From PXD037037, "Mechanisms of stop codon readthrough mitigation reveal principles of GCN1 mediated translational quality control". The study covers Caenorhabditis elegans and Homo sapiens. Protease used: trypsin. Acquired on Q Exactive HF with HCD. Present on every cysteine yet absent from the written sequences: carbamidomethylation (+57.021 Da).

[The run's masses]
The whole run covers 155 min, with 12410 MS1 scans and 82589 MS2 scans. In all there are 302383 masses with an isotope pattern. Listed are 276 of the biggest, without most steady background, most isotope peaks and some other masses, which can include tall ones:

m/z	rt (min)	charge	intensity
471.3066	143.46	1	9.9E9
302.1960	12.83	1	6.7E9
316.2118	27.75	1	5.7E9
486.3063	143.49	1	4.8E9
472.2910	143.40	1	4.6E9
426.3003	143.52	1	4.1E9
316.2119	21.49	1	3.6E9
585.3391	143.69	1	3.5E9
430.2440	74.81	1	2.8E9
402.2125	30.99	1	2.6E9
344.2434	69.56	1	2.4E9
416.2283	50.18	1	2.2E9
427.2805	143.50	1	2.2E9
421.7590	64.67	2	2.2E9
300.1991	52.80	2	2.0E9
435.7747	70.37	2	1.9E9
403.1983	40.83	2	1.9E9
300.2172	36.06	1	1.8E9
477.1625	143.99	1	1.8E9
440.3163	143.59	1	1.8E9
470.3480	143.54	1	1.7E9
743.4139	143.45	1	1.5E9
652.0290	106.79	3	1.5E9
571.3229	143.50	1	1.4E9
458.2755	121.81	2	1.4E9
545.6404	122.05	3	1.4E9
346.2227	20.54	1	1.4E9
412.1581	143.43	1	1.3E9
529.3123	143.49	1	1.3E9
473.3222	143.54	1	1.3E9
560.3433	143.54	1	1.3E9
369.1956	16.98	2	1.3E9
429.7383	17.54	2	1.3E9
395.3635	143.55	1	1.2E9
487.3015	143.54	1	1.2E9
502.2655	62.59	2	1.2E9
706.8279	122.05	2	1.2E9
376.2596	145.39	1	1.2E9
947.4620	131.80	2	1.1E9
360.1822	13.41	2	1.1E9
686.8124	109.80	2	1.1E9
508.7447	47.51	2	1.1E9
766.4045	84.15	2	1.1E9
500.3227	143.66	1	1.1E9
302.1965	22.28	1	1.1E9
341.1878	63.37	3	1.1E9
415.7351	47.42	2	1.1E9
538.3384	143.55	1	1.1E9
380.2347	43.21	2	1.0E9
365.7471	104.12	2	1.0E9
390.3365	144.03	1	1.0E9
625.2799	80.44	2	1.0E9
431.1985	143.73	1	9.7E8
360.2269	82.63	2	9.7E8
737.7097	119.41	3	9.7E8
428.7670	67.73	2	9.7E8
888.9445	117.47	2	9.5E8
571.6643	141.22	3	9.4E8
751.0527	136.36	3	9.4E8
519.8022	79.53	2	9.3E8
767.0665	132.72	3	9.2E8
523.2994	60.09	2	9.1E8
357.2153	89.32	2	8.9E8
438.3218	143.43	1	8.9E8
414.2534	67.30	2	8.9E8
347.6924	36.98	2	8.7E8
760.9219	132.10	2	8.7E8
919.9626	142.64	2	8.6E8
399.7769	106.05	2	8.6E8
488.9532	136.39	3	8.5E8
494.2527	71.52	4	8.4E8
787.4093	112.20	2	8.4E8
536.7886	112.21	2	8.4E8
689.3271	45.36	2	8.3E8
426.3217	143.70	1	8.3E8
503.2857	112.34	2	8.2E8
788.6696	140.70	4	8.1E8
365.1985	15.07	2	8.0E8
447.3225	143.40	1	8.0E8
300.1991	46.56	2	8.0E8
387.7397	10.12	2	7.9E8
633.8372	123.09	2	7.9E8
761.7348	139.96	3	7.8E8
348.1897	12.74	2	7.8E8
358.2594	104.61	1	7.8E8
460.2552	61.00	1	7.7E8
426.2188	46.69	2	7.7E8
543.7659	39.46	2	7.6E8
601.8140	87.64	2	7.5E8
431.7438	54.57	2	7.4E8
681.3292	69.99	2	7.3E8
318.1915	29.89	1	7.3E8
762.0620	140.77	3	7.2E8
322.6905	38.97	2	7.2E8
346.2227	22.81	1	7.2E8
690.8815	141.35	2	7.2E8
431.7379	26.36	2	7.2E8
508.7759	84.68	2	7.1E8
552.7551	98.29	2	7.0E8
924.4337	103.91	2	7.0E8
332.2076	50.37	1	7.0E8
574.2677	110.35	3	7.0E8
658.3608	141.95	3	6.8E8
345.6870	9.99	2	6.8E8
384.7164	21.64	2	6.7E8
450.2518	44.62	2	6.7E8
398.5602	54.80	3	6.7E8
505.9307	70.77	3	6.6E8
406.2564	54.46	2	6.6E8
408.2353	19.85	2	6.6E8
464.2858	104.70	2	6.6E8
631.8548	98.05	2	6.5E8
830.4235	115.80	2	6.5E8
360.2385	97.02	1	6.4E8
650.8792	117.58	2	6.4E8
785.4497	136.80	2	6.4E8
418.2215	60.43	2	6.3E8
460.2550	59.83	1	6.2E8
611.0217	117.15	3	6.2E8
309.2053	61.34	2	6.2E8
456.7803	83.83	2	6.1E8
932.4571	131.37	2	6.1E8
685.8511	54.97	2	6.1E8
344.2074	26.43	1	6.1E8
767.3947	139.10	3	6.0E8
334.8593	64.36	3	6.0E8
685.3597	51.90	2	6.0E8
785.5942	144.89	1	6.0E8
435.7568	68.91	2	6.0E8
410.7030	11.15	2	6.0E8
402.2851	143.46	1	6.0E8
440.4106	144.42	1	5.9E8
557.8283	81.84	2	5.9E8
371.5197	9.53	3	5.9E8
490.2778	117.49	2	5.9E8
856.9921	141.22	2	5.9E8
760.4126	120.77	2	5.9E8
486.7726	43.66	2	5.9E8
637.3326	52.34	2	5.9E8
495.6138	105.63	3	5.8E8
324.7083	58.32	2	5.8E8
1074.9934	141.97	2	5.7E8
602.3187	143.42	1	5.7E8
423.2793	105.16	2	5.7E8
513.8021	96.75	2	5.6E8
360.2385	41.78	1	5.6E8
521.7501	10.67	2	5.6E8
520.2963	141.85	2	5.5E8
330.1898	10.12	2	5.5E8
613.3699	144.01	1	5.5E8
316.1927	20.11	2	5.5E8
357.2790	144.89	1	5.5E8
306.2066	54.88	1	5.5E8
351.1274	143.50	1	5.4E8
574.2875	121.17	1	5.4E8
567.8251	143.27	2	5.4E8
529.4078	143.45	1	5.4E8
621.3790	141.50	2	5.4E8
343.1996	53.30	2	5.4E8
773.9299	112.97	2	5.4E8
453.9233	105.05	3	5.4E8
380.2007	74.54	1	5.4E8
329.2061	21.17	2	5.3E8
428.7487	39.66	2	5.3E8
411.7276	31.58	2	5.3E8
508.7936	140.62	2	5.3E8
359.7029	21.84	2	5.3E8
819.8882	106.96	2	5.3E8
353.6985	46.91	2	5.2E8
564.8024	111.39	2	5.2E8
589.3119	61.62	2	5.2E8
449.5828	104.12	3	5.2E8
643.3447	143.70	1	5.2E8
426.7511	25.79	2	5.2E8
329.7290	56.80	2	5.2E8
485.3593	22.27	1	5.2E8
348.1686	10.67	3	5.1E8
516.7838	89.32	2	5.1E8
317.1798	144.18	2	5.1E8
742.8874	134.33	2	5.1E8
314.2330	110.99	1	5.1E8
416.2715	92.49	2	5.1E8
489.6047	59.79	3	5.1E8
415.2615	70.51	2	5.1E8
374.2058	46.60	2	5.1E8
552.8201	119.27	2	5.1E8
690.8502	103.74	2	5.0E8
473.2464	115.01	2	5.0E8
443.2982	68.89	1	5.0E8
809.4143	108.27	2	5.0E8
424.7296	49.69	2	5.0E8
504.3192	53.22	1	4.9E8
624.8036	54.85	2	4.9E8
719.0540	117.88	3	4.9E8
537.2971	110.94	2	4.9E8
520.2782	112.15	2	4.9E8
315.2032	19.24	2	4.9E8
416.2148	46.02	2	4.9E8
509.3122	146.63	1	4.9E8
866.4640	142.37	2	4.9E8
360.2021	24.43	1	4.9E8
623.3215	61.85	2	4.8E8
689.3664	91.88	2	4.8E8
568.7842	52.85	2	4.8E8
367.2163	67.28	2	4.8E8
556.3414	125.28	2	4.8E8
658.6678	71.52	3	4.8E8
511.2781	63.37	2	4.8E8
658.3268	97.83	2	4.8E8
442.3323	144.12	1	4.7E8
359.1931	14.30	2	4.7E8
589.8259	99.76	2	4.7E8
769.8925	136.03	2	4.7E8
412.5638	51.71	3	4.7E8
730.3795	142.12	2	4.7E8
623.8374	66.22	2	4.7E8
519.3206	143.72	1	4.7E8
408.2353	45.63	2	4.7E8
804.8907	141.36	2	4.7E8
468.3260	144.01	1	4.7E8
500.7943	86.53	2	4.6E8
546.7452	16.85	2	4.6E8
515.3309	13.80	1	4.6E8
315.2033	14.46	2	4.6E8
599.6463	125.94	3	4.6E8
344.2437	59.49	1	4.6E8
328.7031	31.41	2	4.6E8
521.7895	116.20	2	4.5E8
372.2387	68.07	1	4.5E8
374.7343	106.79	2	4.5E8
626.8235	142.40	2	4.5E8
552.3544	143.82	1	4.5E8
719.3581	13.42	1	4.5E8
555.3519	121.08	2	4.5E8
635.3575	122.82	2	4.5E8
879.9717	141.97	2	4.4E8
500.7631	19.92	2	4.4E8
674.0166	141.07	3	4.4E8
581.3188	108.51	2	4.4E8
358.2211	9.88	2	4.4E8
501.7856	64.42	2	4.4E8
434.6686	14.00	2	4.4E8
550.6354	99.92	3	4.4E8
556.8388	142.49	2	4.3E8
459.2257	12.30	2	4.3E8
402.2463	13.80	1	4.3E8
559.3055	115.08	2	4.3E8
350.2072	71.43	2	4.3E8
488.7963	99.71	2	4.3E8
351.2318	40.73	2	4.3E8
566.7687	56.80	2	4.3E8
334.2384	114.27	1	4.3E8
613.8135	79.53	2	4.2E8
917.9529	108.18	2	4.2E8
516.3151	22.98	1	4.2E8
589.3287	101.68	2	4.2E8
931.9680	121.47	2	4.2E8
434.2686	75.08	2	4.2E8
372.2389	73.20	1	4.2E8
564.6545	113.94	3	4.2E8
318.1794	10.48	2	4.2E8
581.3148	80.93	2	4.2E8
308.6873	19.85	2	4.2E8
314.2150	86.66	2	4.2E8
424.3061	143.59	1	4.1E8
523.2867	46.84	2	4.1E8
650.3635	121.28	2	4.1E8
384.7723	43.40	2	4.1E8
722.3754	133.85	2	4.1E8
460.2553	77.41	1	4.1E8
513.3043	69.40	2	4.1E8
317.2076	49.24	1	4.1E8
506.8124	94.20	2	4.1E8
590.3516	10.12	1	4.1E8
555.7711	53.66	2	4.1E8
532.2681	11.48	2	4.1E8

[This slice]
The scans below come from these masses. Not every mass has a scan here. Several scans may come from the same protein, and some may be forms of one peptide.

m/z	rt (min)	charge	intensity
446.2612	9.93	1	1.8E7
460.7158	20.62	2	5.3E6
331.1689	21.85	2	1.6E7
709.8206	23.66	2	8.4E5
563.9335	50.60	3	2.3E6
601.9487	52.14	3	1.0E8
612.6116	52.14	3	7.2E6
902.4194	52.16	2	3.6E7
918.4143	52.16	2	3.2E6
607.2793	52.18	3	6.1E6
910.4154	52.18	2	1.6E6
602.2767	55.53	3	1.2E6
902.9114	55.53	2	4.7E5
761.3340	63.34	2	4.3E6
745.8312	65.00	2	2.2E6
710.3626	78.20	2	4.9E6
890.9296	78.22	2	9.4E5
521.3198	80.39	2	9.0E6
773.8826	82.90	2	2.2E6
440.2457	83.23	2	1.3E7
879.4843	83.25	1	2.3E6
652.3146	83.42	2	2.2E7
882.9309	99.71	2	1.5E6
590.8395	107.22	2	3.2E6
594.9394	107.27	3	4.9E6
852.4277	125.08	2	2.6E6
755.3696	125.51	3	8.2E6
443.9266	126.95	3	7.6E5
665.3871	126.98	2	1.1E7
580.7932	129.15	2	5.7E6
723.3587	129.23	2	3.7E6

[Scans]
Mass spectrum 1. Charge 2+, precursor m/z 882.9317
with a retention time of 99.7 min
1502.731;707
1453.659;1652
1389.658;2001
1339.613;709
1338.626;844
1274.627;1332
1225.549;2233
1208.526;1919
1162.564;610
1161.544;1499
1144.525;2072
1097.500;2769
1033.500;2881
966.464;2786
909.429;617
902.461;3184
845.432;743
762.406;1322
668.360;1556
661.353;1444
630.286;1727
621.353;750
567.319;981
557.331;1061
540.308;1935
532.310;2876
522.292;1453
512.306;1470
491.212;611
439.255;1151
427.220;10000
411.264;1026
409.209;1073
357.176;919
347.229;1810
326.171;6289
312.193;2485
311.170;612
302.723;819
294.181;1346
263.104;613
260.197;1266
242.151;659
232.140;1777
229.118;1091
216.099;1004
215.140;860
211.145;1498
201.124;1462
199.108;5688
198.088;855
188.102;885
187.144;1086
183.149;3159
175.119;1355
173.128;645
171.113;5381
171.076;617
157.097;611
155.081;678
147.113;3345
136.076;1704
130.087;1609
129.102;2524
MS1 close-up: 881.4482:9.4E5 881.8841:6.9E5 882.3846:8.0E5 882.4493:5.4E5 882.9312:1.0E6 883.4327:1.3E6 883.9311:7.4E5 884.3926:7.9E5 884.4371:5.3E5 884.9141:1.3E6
Fragment annotation: {"147.113": "y1 +K", "260.197": "y2 +L", "347.229": "y3 +S", "532.310": "y5 +GQ", "661.353": "y6 +E", "762.406": "y7 +T", "909.429": "y8 +M[+15.9949]", "966.464": "y9 +G", "1097.500": "y10 +M", "1225.549": "y11 +Q", "1338.626": "y12 +I", "1453.659": "y13 +D", "199.108": "b2 +TP", "312.193": "b3 +I", "427.220": "b4 +D", "540.308": "b5 +I", "668.360": "b6 +Q", "129.102": "y1-H2O", "130.087": "y1-NH3", "902.461": "y9-CH4SO", "1033.500": "y10-CH4SO", "1208.526": "y11-NH3", "294.181": "b3-H2O", "409.209": "b4-H2O", "522.292": "b5-H2O", "171.113": "a2", "512.306": "a5", "173.128": "internal-SL-CO", "183.149": "internal-PI-CO", "188.102": "internal-QS-CO", "198.088": "internal-QS-H2O", "201.124": "internal-SL", "211.145": "internal-PI", "216.099": "internal-QS", "229.118": "internal-ID", "242.151": "internal-IQ", "326.171": "internal-PID", "357.176": "internal-DIQ", "439.255": "internal-PIDI", "567.319": "internal-PIDIQ"}
Possible peptides: {"TPIDIQMGM[+15.9949]TEGQSLK": "99%"}
Protein: Succinate--CoA ligase [GDP-forming] subunit beta, mitochondrial (sucg-1, P53589)

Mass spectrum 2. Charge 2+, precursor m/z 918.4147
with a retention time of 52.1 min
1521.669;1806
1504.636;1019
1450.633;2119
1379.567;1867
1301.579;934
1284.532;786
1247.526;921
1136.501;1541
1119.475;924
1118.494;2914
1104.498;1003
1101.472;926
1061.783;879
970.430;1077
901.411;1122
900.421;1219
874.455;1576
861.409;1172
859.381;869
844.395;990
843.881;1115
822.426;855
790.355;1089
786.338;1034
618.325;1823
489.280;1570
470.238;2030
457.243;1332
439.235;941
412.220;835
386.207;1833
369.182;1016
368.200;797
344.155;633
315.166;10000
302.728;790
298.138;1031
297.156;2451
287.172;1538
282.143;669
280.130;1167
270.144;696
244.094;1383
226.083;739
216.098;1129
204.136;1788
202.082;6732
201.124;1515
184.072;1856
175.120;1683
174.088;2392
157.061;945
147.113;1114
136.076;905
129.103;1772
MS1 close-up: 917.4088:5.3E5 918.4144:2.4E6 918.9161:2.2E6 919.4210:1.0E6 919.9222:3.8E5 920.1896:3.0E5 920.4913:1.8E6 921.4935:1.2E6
Fragment annotation: {"147.113": "y1 +K", "204.136": "y2 +G", "489.280": "y4 +RE", "618.325": "y5 +E", "861.409": "y7 +NE", "1136.501": "y9 +W[+31.9898]G", "1379.567": "y11 +NE", "1450.633": "y12 +A", "1521.669": "y13 +A", "202.082": "b2 +NS", "315.166": "b3 +L", "386.207": "b4 +A", "457.243": "b5 +A", "129.103": "y1-H2O", "844.395": "y7-NH3", "900.421": "y8-H2O", "901.411": "y8-NH3", "1118.494": "y9-H2O", "1119.475": "y9-NH3", "1247.526": "y10-H2O", "1504.636": "y13-NH3", "184.072": "b2-H2O", "297.156": "b3-H2O", "298.138": "b3-NH3", "368.200": "b4-H2O", "369.182": "b4-NH3", "439.235": "b5-H2O", "174.088": "a2", "287.172": "a3", "201.124": "internal-SL", "216.098": "internal-NE-CO", "226.083": "internal-NE-H2O", "244.094": "internal-NE"}
Possible peptides: {"NSLAANEW[+31.9898]GNEEREGK": "90%"}
Protein: 32 kDa beta-galactoside-binding lectin (lec-1, P36573)

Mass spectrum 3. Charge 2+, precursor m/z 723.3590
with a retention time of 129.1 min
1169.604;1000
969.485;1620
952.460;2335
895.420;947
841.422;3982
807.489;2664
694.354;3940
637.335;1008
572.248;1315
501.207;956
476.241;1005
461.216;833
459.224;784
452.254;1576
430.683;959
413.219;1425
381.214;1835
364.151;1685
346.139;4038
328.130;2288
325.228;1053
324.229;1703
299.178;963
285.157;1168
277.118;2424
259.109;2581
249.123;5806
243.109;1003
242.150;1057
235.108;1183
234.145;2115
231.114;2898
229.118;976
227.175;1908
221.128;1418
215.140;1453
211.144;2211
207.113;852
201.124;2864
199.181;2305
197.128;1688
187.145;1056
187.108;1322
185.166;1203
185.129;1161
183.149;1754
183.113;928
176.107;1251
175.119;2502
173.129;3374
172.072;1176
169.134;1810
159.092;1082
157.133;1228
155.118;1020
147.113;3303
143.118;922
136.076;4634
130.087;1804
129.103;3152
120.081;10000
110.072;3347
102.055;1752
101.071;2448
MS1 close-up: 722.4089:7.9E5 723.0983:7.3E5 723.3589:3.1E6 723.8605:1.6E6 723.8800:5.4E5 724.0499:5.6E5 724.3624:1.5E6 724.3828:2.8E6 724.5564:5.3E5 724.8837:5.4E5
Fragment annotation: {"147.113": "y1 +K", "234.145": "y2 +S", "381.214": "y3 +F", "452.254": "y4 +A", "637.335": "y6 +GQ", "694.354": "y7 +G", "841.422": "y8 +F", "969.485": "y9 +Q", "1169.604": "y11 +SI", "277.118": "b2 +EF", "364.151": "b3 +S", "129.103": "y1-H2O", "130.087": "y1-NH3", "952.460": "y9-NH3", "476.241": "y9-H2O(2+)", "259.109": "b2-H2O", "346.139": "b3-H2O", "459.224": "b4-H2O", "102.055": "a1", "249.123": "a2", "173.129": "internal-SI-CO", "183.113": "internal-SI-H2O", "201.124": "internal-SI", "207.113": "internal-FS-CO", "235.108": "internal-FS", "242.150": "internal-IQ", "243.109": "internal-GGQ", "101.071": "imm(Q)", "120.081": "imm(F)"}
Possible peptides: {"EFSIQFGGQAFSK": "99%"}
Protein: Vesicle-fusing ATPase (nsf-1, Q94392)

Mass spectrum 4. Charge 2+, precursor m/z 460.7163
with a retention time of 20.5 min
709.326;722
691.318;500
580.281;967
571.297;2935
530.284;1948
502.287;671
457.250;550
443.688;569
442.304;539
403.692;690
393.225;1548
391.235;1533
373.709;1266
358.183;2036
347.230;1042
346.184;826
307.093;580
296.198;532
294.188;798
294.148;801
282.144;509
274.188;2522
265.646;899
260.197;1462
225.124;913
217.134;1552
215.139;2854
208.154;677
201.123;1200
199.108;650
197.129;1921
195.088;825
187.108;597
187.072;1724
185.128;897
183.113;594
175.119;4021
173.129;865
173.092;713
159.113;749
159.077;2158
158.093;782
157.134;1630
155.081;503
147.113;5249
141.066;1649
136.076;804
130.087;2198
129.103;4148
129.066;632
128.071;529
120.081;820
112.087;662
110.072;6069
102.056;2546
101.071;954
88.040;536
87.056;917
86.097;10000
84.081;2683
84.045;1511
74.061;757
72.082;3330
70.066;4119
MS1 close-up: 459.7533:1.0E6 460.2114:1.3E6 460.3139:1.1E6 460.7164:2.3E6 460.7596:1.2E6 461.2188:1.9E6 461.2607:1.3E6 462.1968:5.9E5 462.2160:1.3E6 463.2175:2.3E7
Fragment annotation: {"175.119": "y1 +R", "580.281": "y5", "709.326": "y6 +E", "403.692": "y7(2+) +P", "158.093": "y1-NH3", "691.318": "y6-H2O", "87.056": "a1", "70.066": "imm(P)", "84.045": "imm(E-H2O)", "102.056": "imm(E)", "112.087": "imm(R-NH3)", "120.081": "imm(F)"}
Possible peptides: {"NPENSGFR": "90%"}
Protein: Vesicle-fusing ATPase (nsf-1, Q94392)

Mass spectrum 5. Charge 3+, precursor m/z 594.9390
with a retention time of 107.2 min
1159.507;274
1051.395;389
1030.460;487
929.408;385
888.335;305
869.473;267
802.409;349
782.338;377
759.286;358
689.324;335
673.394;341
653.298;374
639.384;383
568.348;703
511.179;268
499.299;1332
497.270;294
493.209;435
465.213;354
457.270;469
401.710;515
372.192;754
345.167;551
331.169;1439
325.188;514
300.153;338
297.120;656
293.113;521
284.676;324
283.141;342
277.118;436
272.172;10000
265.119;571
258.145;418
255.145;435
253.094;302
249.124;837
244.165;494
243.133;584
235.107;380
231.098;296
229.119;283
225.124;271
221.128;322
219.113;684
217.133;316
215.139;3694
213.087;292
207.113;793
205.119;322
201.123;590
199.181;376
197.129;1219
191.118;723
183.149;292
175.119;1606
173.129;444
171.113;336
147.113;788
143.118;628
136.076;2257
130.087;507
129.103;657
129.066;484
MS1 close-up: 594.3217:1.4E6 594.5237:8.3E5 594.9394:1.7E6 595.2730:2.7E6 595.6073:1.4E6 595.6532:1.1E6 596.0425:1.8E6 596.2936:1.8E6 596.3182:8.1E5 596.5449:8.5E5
Fragment annotation: {"175.119": "y1 +R", "272.172": "y2 +P", "653.298": "y5 +EHD", "782.338": "y6 +E", "929.408": "y7 +F", "465.213": "y7(2+)", "1030.460": "y8 +T", "1159.507": "y9 +E", "243.133": "b2 +EI", "255.145": "y2-NH3", "225.124": "b2-H2O", "372.192": "b3-H2O", "215.139": "a2", "191.118": "internal-FA-CO", "207.113": "internal-AY-CO", "213.087": "internal-DP", "219.113": "internal-FA", "221.128": "internal-TF-CO", "231.098": "internal-ET", "235.107": "internal-AY", "249.124": "internal-TF", "253.094": "internal-HD", "265.119": "internal-YE-CO", "277.118": "internal-FE", "293.113": "internal-YE", "511.179": "internal-EEHD", "136.076": "imm(Y)"}
Possible peptides: {"EIFAYETFEEHDPR": "99%"}
Protein: Succinate--CoA ligase [GDP-forming] subunit beta, mitochondrial (sucg-1, P53589)

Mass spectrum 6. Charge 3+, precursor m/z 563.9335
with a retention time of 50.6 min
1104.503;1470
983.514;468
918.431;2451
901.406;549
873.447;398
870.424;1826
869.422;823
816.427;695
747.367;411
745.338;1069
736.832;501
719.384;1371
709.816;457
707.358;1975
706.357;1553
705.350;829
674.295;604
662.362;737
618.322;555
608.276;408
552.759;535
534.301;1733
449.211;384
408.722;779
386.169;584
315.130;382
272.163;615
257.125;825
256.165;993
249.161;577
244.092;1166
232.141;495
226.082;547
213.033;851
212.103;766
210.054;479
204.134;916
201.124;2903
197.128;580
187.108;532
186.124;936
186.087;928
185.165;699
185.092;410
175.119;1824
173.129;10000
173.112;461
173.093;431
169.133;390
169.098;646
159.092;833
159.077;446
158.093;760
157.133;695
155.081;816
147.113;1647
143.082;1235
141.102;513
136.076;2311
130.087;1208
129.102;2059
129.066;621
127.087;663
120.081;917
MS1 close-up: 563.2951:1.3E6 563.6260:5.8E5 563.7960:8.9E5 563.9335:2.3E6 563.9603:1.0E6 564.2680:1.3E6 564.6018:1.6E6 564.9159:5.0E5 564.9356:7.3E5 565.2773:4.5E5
Against scan 2, the neutral mass is about 146.04 Da lighter. The peaks in common include that scan's y1, y2 and y5.
Fragment annotation: {"147.113": "y1 +K", "204.134": "y2 +G", "618.322": "y5 +ERE", "747.367": "y6 +E", "918.431": "y8 +GN", "1104.503": "y9 +W", "552.759": "y9(2+)", "674.295": "y11(2+) +NE", "709.816": "y12(2+) +A", "745.338": "y13(2+) +A", "201.124": "b2 +SL", "272.163": "b3 +A", "129.102": "y1-H2O", "130.087": "y1-NH3", "186.124": "y2-H2O", "187.108": "y2-NH3", "901.406": "y8-NH3", "608.276": "y10-H2O(2+)", "736.832": "y13-NH3(2+)", "173.129": "a2", "143.082": "internal-AA", "158.093": "internal-AN-CO", "186.087": "internal-AN", "226.082": "internal-NE-H2O", "244.092": "internal-NE", "256.165": "internal-LAA", "257.125": "internal-AAN", "315.130": "internal-ANE", "386.169": "internal-AANE", "159.092": "imm(W)"}
Possible peptides: {"SLAANEWGNEEREGK": "99%"}
Protein: 32 kDa beta-galactoside-binding lectin (lec-1, P36573)

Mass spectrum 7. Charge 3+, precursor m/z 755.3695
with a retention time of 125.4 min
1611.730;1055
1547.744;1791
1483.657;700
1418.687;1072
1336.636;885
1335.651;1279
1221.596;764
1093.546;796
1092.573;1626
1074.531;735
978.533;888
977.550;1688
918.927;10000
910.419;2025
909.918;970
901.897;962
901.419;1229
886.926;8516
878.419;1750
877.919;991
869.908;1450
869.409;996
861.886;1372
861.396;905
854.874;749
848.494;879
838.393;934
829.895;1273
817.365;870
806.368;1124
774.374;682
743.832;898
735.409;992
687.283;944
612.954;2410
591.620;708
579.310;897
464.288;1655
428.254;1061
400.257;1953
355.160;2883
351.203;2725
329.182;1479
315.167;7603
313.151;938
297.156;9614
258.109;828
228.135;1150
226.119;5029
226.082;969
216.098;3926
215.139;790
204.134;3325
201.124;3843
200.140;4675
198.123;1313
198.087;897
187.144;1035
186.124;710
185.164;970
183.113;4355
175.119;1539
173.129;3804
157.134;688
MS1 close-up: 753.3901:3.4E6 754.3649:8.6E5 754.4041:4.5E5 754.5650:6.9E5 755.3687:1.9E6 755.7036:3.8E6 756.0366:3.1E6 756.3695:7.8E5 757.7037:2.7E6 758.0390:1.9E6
Fragment annotation: {"204.134": "y2 +GK", "351.203": "y3 +F", "464.288": "y4 +L", "579.310": "y5 +D", "735.409": "y6 +R", "848.494": "y7 +L", "977.550": "y8 +E", "1092.573": "y9 +D", "1221.596": "y10 +E", "1335.651": "y11 +N", "1611.730": "y13 +EM[+15.9949]", "806.368": "y13(2+)", "918.927": "y15(2+) +PQ", "201.124": "b2 +VT", "315.167": "b3 +N", "428.254": "b4 +L", "186.124": "y2-H2O", "1418.687": "y12-CH4SO", "1547.744": "y13-CH4SO", "774.374": "y13-CH4SO(2+)", "861.396": "y14-H2O(2+)", "861.886": "y14-NH3(2+)", "886.926": "y15-CH4SO(2+)", "909.918": "y15-H2O(2+)", "910.419": "y15-NH3(2+)", "183.113": "b2-H2O", "297.156": "b3-H2O", "173.129": "a2", "400.257": "a4", "198.087": "internal-TN-H2O", "198.123": "internal-PQ-CO", "200.140": "internal-NL-CO", "216.098": "internal-TN", "226.119": "internal-PQ", "228.135": "internal-NL", "258.109": "internal-QE", "329.182": "internal-TNL", "355.160": "internal-PQE"}
Possible peptides: {"VTNLPQEM[+15.9949]NEDELRDLFGK": "99%"}
Protein: Eukaryotic translation initiation factor 3 subunit G (eif-3.G, Q19706)

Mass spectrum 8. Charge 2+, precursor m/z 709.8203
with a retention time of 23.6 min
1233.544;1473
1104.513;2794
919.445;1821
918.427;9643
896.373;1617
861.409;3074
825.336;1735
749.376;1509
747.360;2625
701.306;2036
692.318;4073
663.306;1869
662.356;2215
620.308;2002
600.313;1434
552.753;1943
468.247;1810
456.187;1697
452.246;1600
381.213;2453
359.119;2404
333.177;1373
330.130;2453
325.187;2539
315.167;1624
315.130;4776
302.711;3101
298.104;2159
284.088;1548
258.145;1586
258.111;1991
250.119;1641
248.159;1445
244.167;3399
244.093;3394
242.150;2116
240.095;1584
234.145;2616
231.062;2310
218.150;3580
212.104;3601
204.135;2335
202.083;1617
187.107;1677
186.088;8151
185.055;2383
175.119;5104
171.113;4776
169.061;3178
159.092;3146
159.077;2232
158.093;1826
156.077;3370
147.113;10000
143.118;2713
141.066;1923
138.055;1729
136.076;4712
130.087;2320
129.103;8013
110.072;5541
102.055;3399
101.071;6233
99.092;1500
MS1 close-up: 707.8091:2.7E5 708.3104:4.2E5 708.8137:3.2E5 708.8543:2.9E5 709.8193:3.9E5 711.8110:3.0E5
Compared with scan 6, this peptide measures about 271.15 Da lighter. Shared peaks include scan 6's y1, y2, y6, y8, y9 and y9(2+).
Fragment annotation: {"147.113": "y1 +K", "204.135": "y2 +G", "333.177": "y3 +E", "747.360": "y6 +EER", "861.409": "y7 +N", "918.427": "y8 +G", "1104.513": "y9 +W", "552.753": "y9(2+)", "1233.544": "y10 +E", "186.088": "b2 +AN", "315.130": "b3 +E", "129.103": "y1-H2O", "130.087": "y1-NH3", "187.107": "y2-NH3", "315.167": "y3-H2O", "600.313": "y5-H2O", "169.061": "b2-NH3", "298.104": "b3-NH3", "158.093": "a2", "701.306": "p-NH3(2+)", "102.055": "imm(E)", "159.092": "imm(W)"}
Possible peptides: {"ANEWGNEEREGK": "99%"}
Protein: 32 kDa beta-galactoside-binding lectin (lec-1, P36573)

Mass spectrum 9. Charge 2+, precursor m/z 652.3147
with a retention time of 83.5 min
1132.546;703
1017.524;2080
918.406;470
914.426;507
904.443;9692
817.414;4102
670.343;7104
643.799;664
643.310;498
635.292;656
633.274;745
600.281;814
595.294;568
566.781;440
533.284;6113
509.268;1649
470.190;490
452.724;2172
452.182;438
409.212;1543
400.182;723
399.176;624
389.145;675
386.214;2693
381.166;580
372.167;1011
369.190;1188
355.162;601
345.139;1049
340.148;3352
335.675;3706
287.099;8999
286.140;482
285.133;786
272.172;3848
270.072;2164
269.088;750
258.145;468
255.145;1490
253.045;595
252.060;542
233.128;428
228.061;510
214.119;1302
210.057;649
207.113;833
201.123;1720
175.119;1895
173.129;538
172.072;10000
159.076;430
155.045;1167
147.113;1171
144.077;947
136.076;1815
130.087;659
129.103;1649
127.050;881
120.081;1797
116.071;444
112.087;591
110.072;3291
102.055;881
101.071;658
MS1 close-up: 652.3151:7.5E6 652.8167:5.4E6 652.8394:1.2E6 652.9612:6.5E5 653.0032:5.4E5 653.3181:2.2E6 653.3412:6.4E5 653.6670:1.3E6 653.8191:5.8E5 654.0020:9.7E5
Fragment annotation: {"175.119": "y1 +R", "272.172": "y2 +P", "386.214": "y3 +N", "533.284": "y4 +F", "670.343": "y5 +H", "335.675": "y5(2+)", "817.414": "y6 +F", "409.212": "y6(2+)", "904.443": "y7 +S", "452.724": "y7(2+)", "1017.524": "y8 +I", "509.268": "y8(2+)", "1132.546": "y9 +D", "566.781": "y9(2+)", "595.294": "y10(2+) +G", "172.072": "b2 +NG", "287.099": "b3 +D", "400.182": "b4 +I", "918.406": "b8", "255.145": "y2-NH3", "369.190": "y3-NH3", "155.045": "b2-NH3", "269.088": "b3-H2O", "270.072": "b3-NH3", "470.190": "b5-NH3", "144.077": "a2", "643.310": "p-H2O(2+)", "643.799": "p-NH3(2+)", "173.129": "internal-IS-CO", "201.123": "internal-IS", "285.133": "internal-FH", "286.140": "internal-GDI", "372.167": "internal-SFH", "399.176": "internal-HFN", "110.072": "imm(H)", "112.087": "imm(R-NH3)", "120.081": "imm(F)"}
Possible peptides: {"NGDISFHFNPR": "99%"}
Protein: 32 kDa beta-galactoside-binding lectin (lec-1, P36573)

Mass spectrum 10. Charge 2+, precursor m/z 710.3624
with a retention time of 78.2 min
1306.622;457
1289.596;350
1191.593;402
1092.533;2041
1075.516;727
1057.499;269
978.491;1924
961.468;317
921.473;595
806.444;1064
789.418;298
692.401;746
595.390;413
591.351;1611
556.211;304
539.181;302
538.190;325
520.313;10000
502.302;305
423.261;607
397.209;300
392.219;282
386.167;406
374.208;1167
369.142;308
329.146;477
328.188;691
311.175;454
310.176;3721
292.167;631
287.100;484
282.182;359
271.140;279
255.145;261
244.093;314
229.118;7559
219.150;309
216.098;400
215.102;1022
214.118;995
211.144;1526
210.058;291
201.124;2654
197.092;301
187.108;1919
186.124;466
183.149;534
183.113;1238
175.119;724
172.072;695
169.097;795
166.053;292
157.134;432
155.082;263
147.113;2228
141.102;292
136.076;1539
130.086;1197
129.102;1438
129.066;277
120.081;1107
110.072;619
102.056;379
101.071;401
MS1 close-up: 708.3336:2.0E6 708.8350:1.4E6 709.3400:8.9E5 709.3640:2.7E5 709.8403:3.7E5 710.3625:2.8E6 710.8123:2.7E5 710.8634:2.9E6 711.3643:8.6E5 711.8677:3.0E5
Fragment annotation: {"147.113": "y1 +K", "310.176": "y2 +Y", "423.261": "y3 +L", "520.313": "y4 +P", "591.351": "y5 +A", "692.401": "y6 +T", "806.444": "y7 +N", "921.473": "y8 +D", "978.491": "y9 +G", "1092.533": "y10 +N", "1191.593": "y11 +V", "1306.622": "y12 +D", "229.118": "b2 +ID", "328.188": "b3 +V", "129.102": "y1-H2O", "130.086": "y1-NH3", "292.167": "y2-H2O", "502.302": "y4-H2O", "789.418": "y7-NH3", "961.468": "y9-NH3", "1075.516": "y10-NH3", "1289.596": "y12-NH3", "201.124": "a2", "141.102": "internal-AP-CO", "169.097": "internal-AP", "172.072": "internal-NG", "183.149": "internal-PL-CO", "186.124": "internal-VN-CO", "187.108": "internal-DV-CO", "211.144": "internal-PL", "214.118": "internal-VN", "215.102": "internal-DV", "216.098": "internal-NT", "271.140": "internal-VNG", "282.182": "internal-APL", "287.100": "internal-NGD", "329.146": "internal-DVN", "374.208": "internal-PLY", "386.167": "internal-DVNG", "136.076": "imm(Y)"}
Possible peptides: {"IDVNGDNTAPLYK": "99%"}
Protein: Glutathione peroxidase 2 (gpx-2, O62327)

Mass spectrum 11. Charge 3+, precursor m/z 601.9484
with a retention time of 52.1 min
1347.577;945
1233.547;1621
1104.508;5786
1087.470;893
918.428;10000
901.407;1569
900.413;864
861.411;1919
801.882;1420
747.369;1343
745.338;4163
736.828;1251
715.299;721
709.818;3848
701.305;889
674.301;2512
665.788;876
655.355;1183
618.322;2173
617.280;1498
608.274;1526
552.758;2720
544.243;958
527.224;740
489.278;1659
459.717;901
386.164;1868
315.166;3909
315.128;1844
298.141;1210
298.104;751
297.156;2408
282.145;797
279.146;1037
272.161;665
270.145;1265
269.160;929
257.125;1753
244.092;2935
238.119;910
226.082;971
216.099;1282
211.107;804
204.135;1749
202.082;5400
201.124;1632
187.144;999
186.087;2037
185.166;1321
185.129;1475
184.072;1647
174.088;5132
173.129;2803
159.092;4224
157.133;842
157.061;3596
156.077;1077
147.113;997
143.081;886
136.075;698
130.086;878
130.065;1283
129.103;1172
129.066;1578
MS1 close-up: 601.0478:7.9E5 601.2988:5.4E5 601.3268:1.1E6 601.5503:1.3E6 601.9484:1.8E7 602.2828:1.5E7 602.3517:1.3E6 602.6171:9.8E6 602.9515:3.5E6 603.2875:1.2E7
Against scan 2, the neutral mass is about 31.99 Da lighter. Recurring here: that scan's b2, b3, y1, y2, y4, y5 and y7. Moved by the same mass: scan 2's y9 to 1104.508.
Fragment annotation: {"147.113": "y1 +K", "204.135": "y2 +G", "489.278": "y4 +RE", "618.322": "y5 +E", "747.369": "y6 +E", "861.411": "y7 +N", "918.428": "y8 +G", "459.717": "y8(2+)", "1104.508": "y9 +W", "552.758": "y9(2+)", "1233.547": "y10 +E", "617.280": "y10(2+)", "674.301": "y11(2+) +N", "709.818": "y12(2+) +A", "745.338": "y13(2+) +A", "801.882": "y14(2+) +L", "202.082": "b2 +NS", "315.166": "b3 +L", "129.103": "y1-H2O", "130.086": "y1-NH3", "900.413": "y8-H2O", "901.407": "y8-NH3", "544.243": "y9-NH3(2+)", "608.274": "y10-H2O(2+)", "665.788": "y11-NH3(2+)", "701.305": "y12-NH3(2+)", "736.828": "y13-NH3(2+)", "184.072": "b2-H2O", "297.156": "b3-H2O", "298.141": "b3-NH3", "174.088": "a2", "143.081": "internal-AA", "157.133": "internal-LA-CO", "173.129": "internal-SL-CO", "185.129": "internal-LA", "186.087": "internal-AN", "201.124": "internal-SL", "216.099": "internal-NE-CO", "226.082": "internal-NE-H2O", "244.092": "internal-NE", "257.125": "internal-AAN", "272.161": "internal-SLA", "315.128": "internal-ANE", "159.092": "imm(W)"}
Possible peptides: {"NSLAANEWGNEEREGK": "99%"}
Protein: 32 kDa beta-galactoside-binding lectin (lec-1, P36573)

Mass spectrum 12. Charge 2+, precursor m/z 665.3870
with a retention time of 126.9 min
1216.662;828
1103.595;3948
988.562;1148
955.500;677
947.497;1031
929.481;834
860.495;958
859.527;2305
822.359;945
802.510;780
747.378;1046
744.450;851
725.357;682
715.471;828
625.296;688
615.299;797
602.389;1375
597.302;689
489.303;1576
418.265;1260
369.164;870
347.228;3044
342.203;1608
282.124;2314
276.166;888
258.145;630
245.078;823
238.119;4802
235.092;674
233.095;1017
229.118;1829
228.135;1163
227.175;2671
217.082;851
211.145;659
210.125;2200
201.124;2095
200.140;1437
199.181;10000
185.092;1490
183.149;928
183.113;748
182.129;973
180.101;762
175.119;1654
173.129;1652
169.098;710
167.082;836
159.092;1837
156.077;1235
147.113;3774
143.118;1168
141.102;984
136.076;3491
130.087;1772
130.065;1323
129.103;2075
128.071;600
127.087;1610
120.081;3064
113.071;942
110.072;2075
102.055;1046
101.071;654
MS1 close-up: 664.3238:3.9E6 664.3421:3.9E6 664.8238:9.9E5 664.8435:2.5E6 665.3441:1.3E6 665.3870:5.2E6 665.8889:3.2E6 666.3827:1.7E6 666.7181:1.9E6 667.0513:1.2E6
Fragment annotation: {"147.113": "y1 +K", "347.228": "y3 +TV", "418.265": "y4 +A", "489.303": "y5 +A", "602.389": "y6 +L", "715.471": "y7 +L", "802.510": "y8 +S", "859.527": "y9 +G", "988.562": "y10 +E", "1103.595": "y11 +D", "227.175": "b2 +IL", "342.203": "b3 +D", "615.299": "b6 +EGS", "129.103": "y1-H2O", "130.087": "y1-NH3", "199.181": "a2", "258.145": "internal-GSL", "102.055": "imm(E)"}
Possible peptides: {"ILDEGSLLAATVK": "99%"}
Protein: Vesicle-fusing ATPase (nsf-1, Q94392)

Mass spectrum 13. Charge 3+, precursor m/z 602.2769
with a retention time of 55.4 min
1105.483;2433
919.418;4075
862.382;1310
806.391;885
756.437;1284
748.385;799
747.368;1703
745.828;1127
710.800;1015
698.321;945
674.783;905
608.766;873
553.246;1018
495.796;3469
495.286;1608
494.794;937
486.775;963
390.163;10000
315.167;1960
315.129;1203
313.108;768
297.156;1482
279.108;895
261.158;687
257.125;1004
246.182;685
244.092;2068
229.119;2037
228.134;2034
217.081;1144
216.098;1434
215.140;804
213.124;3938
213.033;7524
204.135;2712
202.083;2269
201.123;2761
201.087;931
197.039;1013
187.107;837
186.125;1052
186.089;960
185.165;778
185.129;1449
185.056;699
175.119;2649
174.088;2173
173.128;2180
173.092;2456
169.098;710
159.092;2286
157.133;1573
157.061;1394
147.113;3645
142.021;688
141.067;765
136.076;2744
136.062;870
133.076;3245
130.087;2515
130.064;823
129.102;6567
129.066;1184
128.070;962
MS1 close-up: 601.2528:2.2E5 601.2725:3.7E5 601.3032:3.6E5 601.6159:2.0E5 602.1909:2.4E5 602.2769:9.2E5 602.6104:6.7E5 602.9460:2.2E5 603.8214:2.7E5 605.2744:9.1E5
Against scan 11, the neutral mass is about 0.99 Da heavier. The peaks in common include scan 11's b2, b3, y1, y2 and y6. Shifted by that mass, divided by the ion's charge: scan 11's y7 to 862.382, y8 to 919.418, y9 to 1105.483, y9(2+) to 553.246, y11(2+) to 674.783.
Fragment annotation: {"147.113": "y1 +K", "204.135": "y2 +G", "747.368": "y6", "862.382": "y7 +N[+0.9840]", "919.418": "y8 +G", "1105.483": "y9 +W", "553.246": "y9(2+)", "674.783": "y11(2+) +NE", "745.828": "y13(2+) +AA", "202.083": "b2 +NS", "315.167": "b3 +L", "129.102": "y1-H2O", "130.087": "y1-NH3", "186.125": "y2-H2O", "187.107": "y2-NH3", "608.766": "y10-H2O(2+)", "185.056": "b2-NH3", "297.156": "b3-H2O", "174.088": "a2", "257.125": "internal-AAN", "315.129": "internal-ANE", "159.092": "imm(W)"}
Possible peptides: {"NSLAANEWGN[+0.9840]EEREGK": "98%"}
Protein: 32 kDa beta-galactoside-binding lectin (lec-1, P36573)

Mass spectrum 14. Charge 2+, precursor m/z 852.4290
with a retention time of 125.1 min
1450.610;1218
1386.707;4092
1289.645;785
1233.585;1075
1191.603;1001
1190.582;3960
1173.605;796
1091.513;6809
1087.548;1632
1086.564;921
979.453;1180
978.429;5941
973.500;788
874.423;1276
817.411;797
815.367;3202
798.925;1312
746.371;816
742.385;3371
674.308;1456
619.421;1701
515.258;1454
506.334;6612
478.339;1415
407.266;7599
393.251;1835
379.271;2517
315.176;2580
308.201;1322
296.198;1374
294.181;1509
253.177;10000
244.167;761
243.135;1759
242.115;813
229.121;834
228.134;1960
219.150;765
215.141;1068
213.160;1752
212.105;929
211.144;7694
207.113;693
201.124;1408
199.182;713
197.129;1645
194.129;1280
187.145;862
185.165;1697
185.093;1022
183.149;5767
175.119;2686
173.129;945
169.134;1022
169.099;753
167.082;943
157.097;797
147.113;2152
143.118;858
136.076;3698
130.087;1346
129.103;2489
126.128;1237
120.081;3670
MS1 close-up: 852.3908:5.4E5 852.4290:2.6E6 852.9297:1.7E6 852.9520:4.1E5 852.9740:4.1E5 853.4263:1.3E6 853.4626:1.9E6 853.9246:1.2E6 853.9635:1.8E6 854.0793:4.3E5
Fragment annotation: {"175.119": "y1 +R", "674.308": "y6", "874.423": "y8 +SL", "973.500": "y9 +V", "1233.585": "y11 +ME", "243.135": "b2 +LE", "315.176": "y3-H2O", "215.141": "a2"}
Possible peptides: {"LEVQMEVSLPDETGR as its M+1 isotope": "45%"}
Protein: Vesicle-fusing ATPase (nsf-1, Q94392), if the peptide is right

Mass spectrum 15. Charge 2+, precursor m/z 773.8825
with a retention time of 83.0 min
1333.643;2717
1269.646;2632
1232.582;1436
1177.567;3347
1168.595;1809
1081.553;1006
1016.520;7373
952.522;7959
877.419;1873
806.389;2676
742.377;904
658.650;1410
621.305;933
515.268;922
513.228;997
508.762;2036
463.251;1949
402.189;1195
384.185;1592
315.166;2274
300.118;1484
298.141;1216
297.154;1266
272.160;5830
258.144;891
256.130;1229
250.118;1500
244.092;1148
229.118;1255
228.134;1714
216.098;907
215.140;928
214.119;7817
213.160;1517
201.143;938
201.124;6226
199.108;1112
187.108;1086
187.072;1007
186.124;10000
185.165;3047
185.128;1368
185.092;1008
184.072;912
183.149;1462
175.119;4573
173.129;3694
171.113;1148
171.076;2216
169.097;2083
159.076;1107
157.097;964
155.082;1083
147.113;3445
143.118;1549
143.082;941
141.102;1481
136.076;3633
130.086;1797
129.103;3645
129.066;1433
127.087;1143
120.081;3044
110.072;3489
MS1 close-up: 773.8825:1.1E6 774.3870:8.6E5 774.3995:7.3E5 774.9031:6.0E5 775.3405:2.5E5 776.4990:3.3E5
Fragment annotation: {"175.119": "y1 +R", "621.305": "y5", "806.389": "y7 +NA", "1016.520": "y9 +PL", "508.762": "y9(2+)", "1232.582": "y11 +SE", "1333.643": "y12 +T", "214.119": "b2 +NV", "315.166": "b3 +T", "952.522": "y9-CH4SO", "1168.595": "y11-CH4SO", "1269.646": "y12-CH4SO", "297.154": "b3-H2O", "298.141": "b3-NH3", "384.185": "b4-H2O", "513.228": "b5-H2O", "186.124": "a2"}
Possible peptides: {"NVTSEPLNADLM[+15.9949]AR": "90%"}
Protein: Vesicle-fusing ATPase (nsf-1, Q94392)

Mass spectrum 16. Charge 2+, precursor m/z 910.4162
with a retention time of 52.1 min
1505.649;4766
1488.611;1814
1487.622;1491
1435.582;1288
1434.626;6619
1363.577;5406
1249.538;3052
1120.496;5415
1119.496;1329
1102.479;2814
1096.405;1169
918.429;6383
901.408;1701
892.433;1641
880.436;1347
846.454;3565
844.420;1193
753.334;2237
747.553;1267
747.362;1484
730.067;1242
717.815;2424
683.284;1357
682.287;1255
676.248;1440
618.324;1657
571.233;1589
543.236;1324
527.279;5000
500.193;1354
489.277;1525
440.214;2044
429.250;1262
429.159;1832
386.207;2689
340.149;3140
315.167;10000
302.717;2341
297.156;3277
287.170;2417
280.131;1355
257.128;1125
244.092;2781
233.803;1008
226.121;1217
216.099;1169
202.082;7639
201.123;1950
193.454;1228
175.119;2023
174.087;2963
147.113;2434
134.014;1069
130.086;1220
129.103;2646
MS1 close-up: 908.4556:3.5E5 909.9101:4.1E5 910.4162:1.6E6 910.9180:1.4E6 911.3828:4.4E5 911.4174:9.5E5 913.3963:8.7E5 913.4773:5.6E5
Compared with scan 11, this peptide measures about 15.99 Da heavier. The peaks in common include that scan's b2, b3, y1, y4, y5, y6 and y8. Shifted by that mass, divided by the ion's charge: that scan's y9 to 1120.496, y10 to 1249.538, y11(2+) to 682.287, y12(2+) to 717.815, y13(2+) to 753.334.
Fragment annotation: {"147.113": "y1 +K", "489.277": "y4 +REG", "618.324": "y5 +E", "747.362": "y6 +E", "918.429": "y8 +GN", "1120.496": "y9 +W[+15.9949]", "1249.538": "y10 +E", "1363.577": "y11 +N", "682.287": "y11(2+)", "1434.626": "y12 +A", "717.815": "y12(2+)", "1505.649": "y13 +A", "753.334": "y13(2+)", "202.082": "b2 +NS", "315.167": "b3 +L", "386.207": "b4 +A", "1487.622": "b13", "129.103": "y1-H2O", "130.086": "y1-NH3", "1102.479": "y9-H2O", "1488.611": "y13-NH3", "297.156": "b3-H2O", "440.214": "b5-NH3", "174.087": "a2", "287.170": "a3", "901.408": "p-H2O(2+)", "201.123": "internal-SL", "216.099": "internal-NE-CO", "244.092": "internal-NE"}
Possible peptides: {"NSLAANEW[+15.9949]GNEEREGK": "90%"}
Protein: 32 kDa beta-galactoside-binding lectin (lec-1, P36573)

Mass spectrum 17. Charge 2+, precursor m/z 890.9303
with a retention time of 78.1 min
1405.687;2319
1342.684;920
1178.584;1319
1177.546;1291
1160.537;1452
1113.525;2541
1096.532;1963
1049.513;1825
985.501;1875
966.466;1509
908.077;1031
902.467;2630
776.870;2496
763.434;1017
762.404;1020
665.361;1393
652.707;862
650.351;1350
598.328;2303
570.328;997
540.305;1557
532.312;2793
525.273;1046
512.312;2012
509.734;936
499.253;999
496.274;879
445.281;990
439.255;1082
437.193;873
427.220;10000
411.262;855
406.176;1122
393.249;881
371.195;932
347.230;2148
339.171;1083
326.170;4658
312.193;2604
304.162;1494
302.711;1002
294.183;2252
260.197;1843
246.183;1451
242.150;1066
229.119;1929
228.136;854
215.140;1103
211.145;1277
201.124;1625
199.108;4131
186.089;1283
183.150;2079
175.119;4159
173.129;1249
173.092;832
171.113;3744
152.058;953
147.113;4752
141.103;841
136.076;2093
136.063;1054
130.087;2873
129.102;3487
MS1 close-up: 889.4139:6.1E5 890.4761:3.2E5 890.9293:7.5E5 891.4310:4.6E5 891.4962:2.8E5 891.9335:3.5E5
Compared with scan 1, this peptide measures about 16.00 Da heavier. The peaks in common include scan 1's b4, b5, y1, y2, y3, y5, y7 and y9.
Fragment annotation: {"147.113": "y1 +K", "260.197": "y2 +L", "347.230": "y3 +S", "532.312": "y5 +GQ", "762.404": "y7 +TE", "966.466": "y9 +GM[+15.9949]", "199.108": "b2 +TP", "312.193": "b3 +I", "427.220": "b4 +D", "540.305": "b5 +I", "129.102": "y1-H2O", "130.087": "y1-NH3", "902.467": "y9-CH4SO", "294.183": "b3-H2O", "650.351": "b6-H2O", "171.113": "a2", "512.312": "a5", "326.170": "internal-PID", "439.255": "internal-PIDI"}
Possible peptides: {"TPIDIQM[+15.9949]GM[+15.9949]TEGQSLK": "99%"}
Protein: Succinate--CoA ligase [GDP-forming] subunit beta, mitochondrial (sucg-1, P53589)

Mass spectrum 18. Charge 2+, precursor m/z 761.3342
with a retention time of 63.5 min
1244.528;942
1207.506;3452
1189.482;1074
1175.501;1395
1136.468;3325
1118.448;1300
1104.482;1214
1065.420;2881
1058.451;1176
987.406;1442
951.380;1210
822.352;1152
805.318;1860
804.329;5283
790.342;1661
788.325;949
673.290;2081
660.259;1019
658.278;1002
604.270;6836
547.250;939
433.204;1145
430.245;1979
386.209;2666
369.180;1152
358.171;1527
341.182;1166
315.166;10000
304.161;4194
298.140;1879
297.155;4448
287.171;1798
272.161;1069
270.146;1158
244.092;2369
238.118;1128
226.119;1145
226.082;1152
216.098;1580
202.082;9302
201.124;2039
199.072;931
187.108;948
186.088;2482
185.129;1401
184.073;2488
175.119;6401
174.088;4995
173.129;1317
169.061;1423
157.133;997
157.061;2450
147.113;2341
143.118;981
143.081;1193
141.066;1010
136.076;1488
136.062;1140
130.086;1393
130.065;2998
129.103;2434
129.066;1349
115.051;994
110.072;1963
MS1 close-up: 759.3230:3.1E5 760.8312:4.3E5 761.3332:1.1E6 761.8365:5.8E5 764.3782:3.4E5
Compared with scan 2, this peptide measures about 314.16 Da lighter. Shared peaks include scan 2's b2, b3 and b4. Shifted by that mass: scan 2's y4 to 175.119 (y1 here), y5 to 304.161 (y2 here), y7 to 547.250 (y4 here), y9 to 822.352 (y6 here), y11 to 1065.420 (y8 here).
Fragment annotation: {"175.119": "y1 +R", "304.161": "y2 +E", "433.204": "y3 +E", "547.250": "y4 +N", "604.270": "y5 +G", "822.352": "y6 +W[+31.9898]", "951.380": "y7 +E", "1065.420": "y8 +N", "1136.468": "y9 +A", "1207.506": "y10 +A", "202.082": "b2 +NS", "315.166": "b3 +L", "386.209": "b4 +A", "804.329": "y6-H2O", "805.318": "y6-NH3", "1118.448": "y9-H2O", "1189.482": "y10-H2O", "184.073": "b2-H2O", "297.155": "b3-H2O", "298.140": "b3-NH3", "369.180": "b4-NH3", "174.088": "a2", "287.171": "a3", "143.081": "internal-AA", "157.133": "internal-LA-CO", "173.129": "internal-SL-CO", "185.129": "internal-LA", "186.088": "internal-AN", "201.124": "internal-SL", "216.098": "internal-NE-CO", "226.082": "internal-NE-H2O", "244.092": "internal-NE", "272.161": "internal-SLA"}
Possible peptides: {"NSLAANEW[+31.9898]GNEER": "85%"}
Protein: 32 kDa beta-galactoside-binding lectin (lec-1, P36573)

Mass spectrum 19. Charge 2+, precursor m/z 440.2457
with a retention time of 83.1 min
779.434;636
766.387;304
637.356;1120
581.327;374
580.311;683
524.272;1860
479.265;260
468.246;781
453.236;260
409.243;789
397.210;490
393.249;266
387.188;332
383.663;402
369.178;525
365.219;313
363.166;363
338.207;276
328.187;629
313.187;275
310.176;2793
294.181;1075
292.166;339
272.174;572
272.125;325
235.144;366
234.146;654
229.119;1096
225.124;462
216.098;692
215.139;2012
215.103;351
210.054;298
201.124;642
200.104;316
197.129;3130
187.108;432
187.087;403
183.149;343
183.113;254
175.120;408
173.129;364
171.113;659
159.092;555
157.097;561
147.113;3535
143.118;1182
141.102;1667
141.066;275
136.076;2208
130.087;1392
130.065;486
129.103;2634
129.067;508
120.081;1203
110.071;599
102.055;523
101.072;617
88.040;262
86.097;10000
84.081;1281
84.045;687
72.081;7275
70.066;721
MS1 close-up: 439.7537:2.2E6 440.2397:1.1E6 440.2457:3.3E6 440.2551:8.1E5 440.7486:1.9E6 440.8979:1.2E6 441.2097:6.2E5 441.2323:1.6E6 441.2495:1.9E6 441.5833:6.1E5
Fragment annotation: {"147.113": "y1 +K", "310.176": "y2 +Y", "409.243": "y3 +V", "524.272": "y4 +D", "637.356": "y5 +L", "129.103": "y1-H2O", "130.087": "y1-NH3", "292.166": "y2-H2O", "225.124": "b2-H2O", "338.207": "b3-H2O", "453.236": "b4-H2O", "102.055": "a1", "215.139": "a2", "187.108": "internal-DV-CO", "201.124": "internal-LD-CO", "215.103": "internal-DV", "229.119": "internal-LD", "328.187": "internal-LDV", "72.081": "imm(V)", "84.045": "imm(E-H2O)", "84.081": "imm(K-NH3)", "86.097": "imm(L/I)", "88.040": "imm(D)", "136.076": "imm(Y)"}
Possible peptides: {"ELLDVYK": "99%"}
Protein: Glutathione peroxidase 2 (gpx-2, O62327) (or a close relative)

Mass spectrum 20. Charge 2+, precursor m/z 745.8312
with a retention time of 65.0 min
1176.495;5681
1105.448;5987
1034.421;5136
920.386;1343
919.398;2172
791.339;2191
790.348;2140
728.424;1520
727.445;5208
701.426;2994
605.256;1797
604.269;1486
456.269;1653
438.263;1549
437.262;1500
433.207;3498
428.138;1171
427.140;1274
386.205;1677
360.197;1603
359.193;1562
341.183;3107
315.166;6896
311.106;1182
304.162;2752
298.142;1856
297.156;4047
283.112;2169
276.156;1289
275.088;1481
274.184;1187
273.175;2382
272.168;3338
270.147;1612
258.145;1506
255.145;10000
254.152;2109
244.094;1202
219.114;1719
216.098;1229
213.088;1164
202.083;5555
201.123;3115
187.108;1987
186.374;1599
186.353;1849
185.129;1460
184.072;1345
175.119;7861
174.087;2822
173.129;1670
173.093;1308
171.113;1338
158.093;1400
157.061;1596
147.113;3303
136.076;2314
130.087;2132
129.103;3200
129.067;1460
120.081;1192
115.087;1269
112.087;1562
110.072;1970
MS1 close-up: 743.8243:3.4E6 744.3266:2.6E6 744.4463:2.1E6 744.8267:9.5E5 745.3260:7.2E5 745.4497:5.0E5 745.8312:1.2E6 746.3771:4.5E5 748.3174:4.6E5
Against scan 13, this peptide measures about 314.16 Da lighter. The peaks in common include that scan's b2 and b3. Shifted by that mass: scan 13's y6 to 433.207 (y3 here).
Fragment annotation: {"175.119": "y1 +R", "304.162": "y2 +E", "433.207": "y3 +E", "604.269": "y5 +GN", "790.348": "y6 +W", "919.398": "y7 +E", "1034.421": "y8 +N[+0.9840]", "1105.448": "y9 +A", "1176.495": "y10 +A", "202.083": "b2 +NS", "315.166": "b3 +L", "386.205": "b4 +A", "158.093": "y1-NH3", "184.072": "b2-H2O", "297.156": "b3-H2O", "298.142": "b3-NH3", "174.087": "a2", "112.087": "imm(R-NH3)"}
Possible peptides: {"NSLAAN[+0.9840]EWGNEER": "65%", "NSLAANEWGN[+0.9840]EER": "30%"}
These differ only in where the modification sits.
Protein: 32 kDa beta-galactoside-binding lectin (lec-1, P36573)

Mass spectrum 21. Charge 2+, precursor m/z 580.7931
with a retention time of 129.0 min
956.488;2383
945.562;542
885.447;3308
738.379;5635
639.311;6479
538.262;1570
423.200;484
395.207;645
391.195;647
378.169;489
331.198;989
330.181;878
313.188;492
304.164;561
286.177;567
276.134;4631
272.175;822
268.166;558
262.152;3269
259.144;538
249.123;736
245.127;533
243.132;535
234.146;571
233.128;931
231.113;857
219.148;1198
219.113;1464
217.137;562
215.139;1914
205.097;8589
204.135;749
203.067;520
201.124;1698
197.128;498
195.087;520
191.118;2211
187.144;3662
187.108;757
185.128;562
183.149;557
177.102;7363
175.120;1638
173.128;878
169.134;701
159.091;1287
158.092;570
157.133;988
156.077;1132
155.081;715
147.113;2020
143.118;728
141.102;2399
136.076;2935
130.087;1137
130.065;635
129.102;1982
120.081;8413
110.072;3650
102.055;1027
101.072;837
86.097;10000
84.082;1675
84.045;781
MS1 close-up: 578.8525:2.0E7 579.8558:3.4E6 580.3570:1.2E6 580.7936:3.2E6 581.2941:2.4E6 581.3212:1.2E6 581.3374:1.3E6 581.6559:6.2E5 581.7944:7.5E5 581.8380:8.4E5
Fragment annotation: {"175.120": "y1 +R", "262.152": "y2 +S", "391.195": "y3 +E", "538.262": "y4 +F", "639.311": "y5 +T", "738.379": "y6 +V", "885.447": "y7 +F", "956.488": "y8 +A", "205.097": "b2 +GF", "276.134": "b3 +A", "423.200": "b4 +F", "158.092": "y1-NH3", "245.127": "y2-NH3", "177.102": "a2", "395.207": "a4", "173.128": "internal-VT-CO", "191.118": "internal-FA-CO", "201.124": "internal-VT", "219.113": "internal-FA", "231.113": "internal-TF-H2O", "249.123": "internal-TF", "378.169": "internal-TFE", "84.045": "imm(E-H2O)", "102.055": "imm(E)", "120.081": "imm(F)"}
Possible peptides: {"GFAFVTFESR": "99%"}
Protein: Eukaryotic translation initiation factor 3 subunit G (eif-3.G, Q19706)

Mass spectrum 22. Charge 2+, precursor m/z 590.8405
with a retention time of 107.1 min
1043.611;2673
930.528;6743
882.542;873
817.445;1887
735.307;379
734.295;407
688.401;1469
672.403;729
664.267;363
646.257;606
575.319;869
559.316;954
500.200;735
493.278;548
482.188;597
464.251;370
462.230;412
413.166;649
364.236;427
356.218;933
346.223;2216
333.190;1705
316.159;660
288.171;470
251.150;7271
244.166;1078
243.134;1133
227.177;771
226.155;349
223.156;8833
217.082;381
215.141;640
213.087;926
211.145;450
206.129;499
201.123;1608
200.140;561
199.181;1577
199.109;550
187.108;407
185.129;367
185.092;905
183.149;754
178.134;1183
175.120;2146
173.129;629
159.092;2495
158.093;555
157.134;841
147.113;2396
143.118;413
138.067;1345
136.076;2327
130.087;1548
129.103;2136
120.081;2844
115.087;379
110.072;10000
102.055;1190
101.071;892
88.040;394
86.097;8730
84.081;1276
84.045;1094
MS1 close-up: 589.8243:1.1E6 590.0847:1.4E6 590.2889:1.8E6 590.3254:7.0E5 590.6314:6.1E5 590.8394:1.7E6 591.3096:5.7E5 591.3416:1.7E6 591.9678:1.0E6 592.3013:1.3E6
Fragment annotation: {"175.120": "y1 +R", "333.190": "y3 +SA", "462.230": "y4 +E", "575.319": "y5 +I", "688.401": "y6 +L", "817.445": "y7 +E", "930.528": "y8 +L", "1043.611": "y9 +L", "251.150": "b2 +HL", "364.236": "b3 +L", "493.278": "b4 +E", "158.093": "y1-NH3", "316.159": "y3-NH3", "346.223": "b3-H2O", "223.156": "a2", "199.181": "internal-LL-CO", "215.141": "internal-LE-CO", "217.082": "internal-ES", "227.177": "internal-LL", "243.134": "internal-LE", "356.218": "internal-LLE", "84.045": "imm(E-H2O)", "86.097": "imm(L/I)", "102.055": "imm(E)", "110.072": "imm(H)"}
Possible peptides: {"HLLELIESAR": "99%"}
Protein: Vesicle-fusing ATPase (nsf-1, Q94392)

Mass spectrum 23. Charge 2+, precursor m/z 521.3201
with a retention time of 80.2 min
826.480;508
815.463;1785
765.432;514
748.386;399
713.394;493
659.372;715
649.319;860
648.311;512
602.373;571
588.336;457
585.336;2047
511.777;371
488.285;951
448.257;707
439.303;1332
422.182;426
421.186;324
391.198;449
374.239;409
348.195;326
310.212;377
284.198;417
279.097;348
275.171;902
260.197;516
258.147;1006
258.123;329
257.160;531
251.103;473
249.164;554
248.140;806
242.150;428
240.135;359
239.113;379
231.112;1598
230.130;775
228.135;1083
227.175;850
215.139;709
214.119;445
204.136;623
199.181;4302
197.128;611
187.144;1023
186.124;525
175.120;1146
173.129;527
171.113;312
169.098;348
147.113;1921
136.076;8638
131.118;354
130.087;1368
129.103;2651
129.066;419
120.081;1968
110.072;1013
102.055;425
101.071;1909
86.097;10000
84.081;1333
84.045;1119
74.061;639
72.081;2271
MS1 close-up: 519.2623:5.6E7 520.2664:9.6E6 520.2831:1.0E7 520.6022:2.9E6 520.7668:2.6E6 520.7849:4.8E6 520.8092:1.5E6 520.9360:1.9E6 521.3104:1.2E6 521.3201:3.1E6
Fragment annotation: {"147.113": "y1 +K", "260.197": "y2 +I", "588.336": "y5 +AQE", "659.372": "y6 +A", "815.463": "y8 +GV", "227.175": "b2 +LI", "284.198": "b3 +G", "129.103": "y1-H2O", "130.087": "y1-NH3", "199.181": "a2", "228.135": "internal-GVA", "242.150": "internal-VAA", "72.081": "imm(V)", "84.045": "imm(E-H2O)", "84.081": "imm(K-NH3)", "86.097": "imm(L/I)", "101.071": "imm(Q)", "102.055": "imm(E)"}
Possible peptides: {"LIGVAAQEIK": "99%"}
Protein: Succinate--CoA ligase [GDP-forming] subunit beta, mitochondrial (sucg-1, P53589)

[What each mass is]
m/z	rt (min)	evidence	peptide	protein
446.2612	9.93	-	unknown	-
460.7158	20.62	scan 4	NPENSGFR	nsf-1
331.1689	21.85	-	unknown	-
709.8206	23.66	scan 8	ANEWGNEEREGK	lec-1
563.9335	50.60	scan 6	SLAANEWGNEEREGK	lec-1
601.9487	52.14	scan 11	NSLAANEWGNEEREGK	lec-1
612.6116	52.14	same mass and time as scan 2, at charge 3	NSLAANEW[+31.9898]GNEEREGK	lec-1
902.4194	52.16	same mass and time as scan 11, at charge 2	NSLAANEWGNEEREGK	lec-1
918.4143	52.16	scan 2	NSLAANEW[+31.9898]GNEEREGK	lec-1
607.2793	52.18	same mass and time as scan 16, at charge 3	NSLAANEW[+15.9949]GNEEREGK	lec-1
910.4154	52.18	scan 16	NSLAANEW[+15.9949]GNEEREGK	lec-1
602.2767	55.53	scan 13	NSLAANEWGN[+0.9840]EEREGK	lec-1
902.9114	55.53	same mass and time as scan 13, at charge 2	NSLAANEWGN[+0.9840]EEREGK	lec-1
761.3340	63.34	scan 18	NSLAANEW[+31.9898]GNEER	lec-1
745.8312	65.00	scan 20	NSLAAN[+0.9840]EWGNEER (site uncertain)	lec-1
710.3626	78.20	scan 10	IDVNGDNTAPLYK	gpx-2
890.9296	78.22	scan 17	TPIDIQM[+15.9949]GM[+15.9949]TEGQSLK	sucg-1
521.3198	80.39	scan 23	LIGVAAQEIK	sucg-1
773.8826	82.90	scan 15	NVTSEPLNADLM[+15.9949]AR	nsf-1
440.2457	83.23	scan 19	ELLDVYK	gpx-2 (or a close relative)
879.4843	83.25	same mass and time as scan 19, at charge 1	ELLDVYK	gpx-2 (or a close relative)
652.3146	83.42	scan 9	NGDISFHFNPR	lec-1
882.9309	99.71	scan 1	TPIDIQMGM[+15.9949]TEGQSLK	sucg-1
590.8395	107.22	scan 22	HLLELIESAR	nsf-1
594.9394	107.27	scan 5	EIFAYETFEEHDPR	sucg-1
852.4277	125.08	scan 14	LEVQMEVSLPDETGR as its M+1 isotope (only a guess)	nsf-1, if the peptide is right
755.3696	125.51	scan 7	VTNLPQEM[+15.9949]NEDELRDLFGK	eif-3.G
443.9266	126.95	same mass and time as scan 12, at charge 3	ILDEGSLLAATVK	nsf-1
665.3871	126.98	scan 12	ILDEGSLLAATVK	nsf-1
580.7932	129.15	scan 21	GFAFVTFESR	eif-3.G
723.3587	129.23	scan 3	EFSIQFGGQAFSK	nsf-1

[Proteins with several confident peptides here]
- Scans 1, 5, 17 and 23: 3 peptides of Succinate--CoA ligase [GDP-forming] subunit beta, mitochondrial (sucg-1, P53589). These scans cover residues 175-190, 201-210 and 256-269 of its 415 residues.
- Scans 2, 6, 8, 9, 11, 13, 16, 18 and 20: 5 peptides of 32 kDa beta-galactoside-binding lectin (lec-1, P36573). These scans cover residues 187-197 and 206-221 of its 279 residues.
- Scans 3, 4, 12, 15 and 22: 5 peptides of Vesicle-fusing ATPase (nsf-1, Q94392). These scans cover residues 169-195, 594-614 and 791-800 of its 824 residues. Scan 14 may belong here too.
- Scans 7 and 21: 2 peptides of Eukaryotic translation initiation factor 3 subunit G (eif-3.G, Q19706). These scans cover residues 186-204 and 224-233 of its 262 residues.
- Scans 10 and 19: 2 peptides of Glutathione peroxidase 2 (gpx-2, O62327). These scans cover residues 48-54 and 97-109 of its 163 residues. 1 of the peptides could also come from a close relative.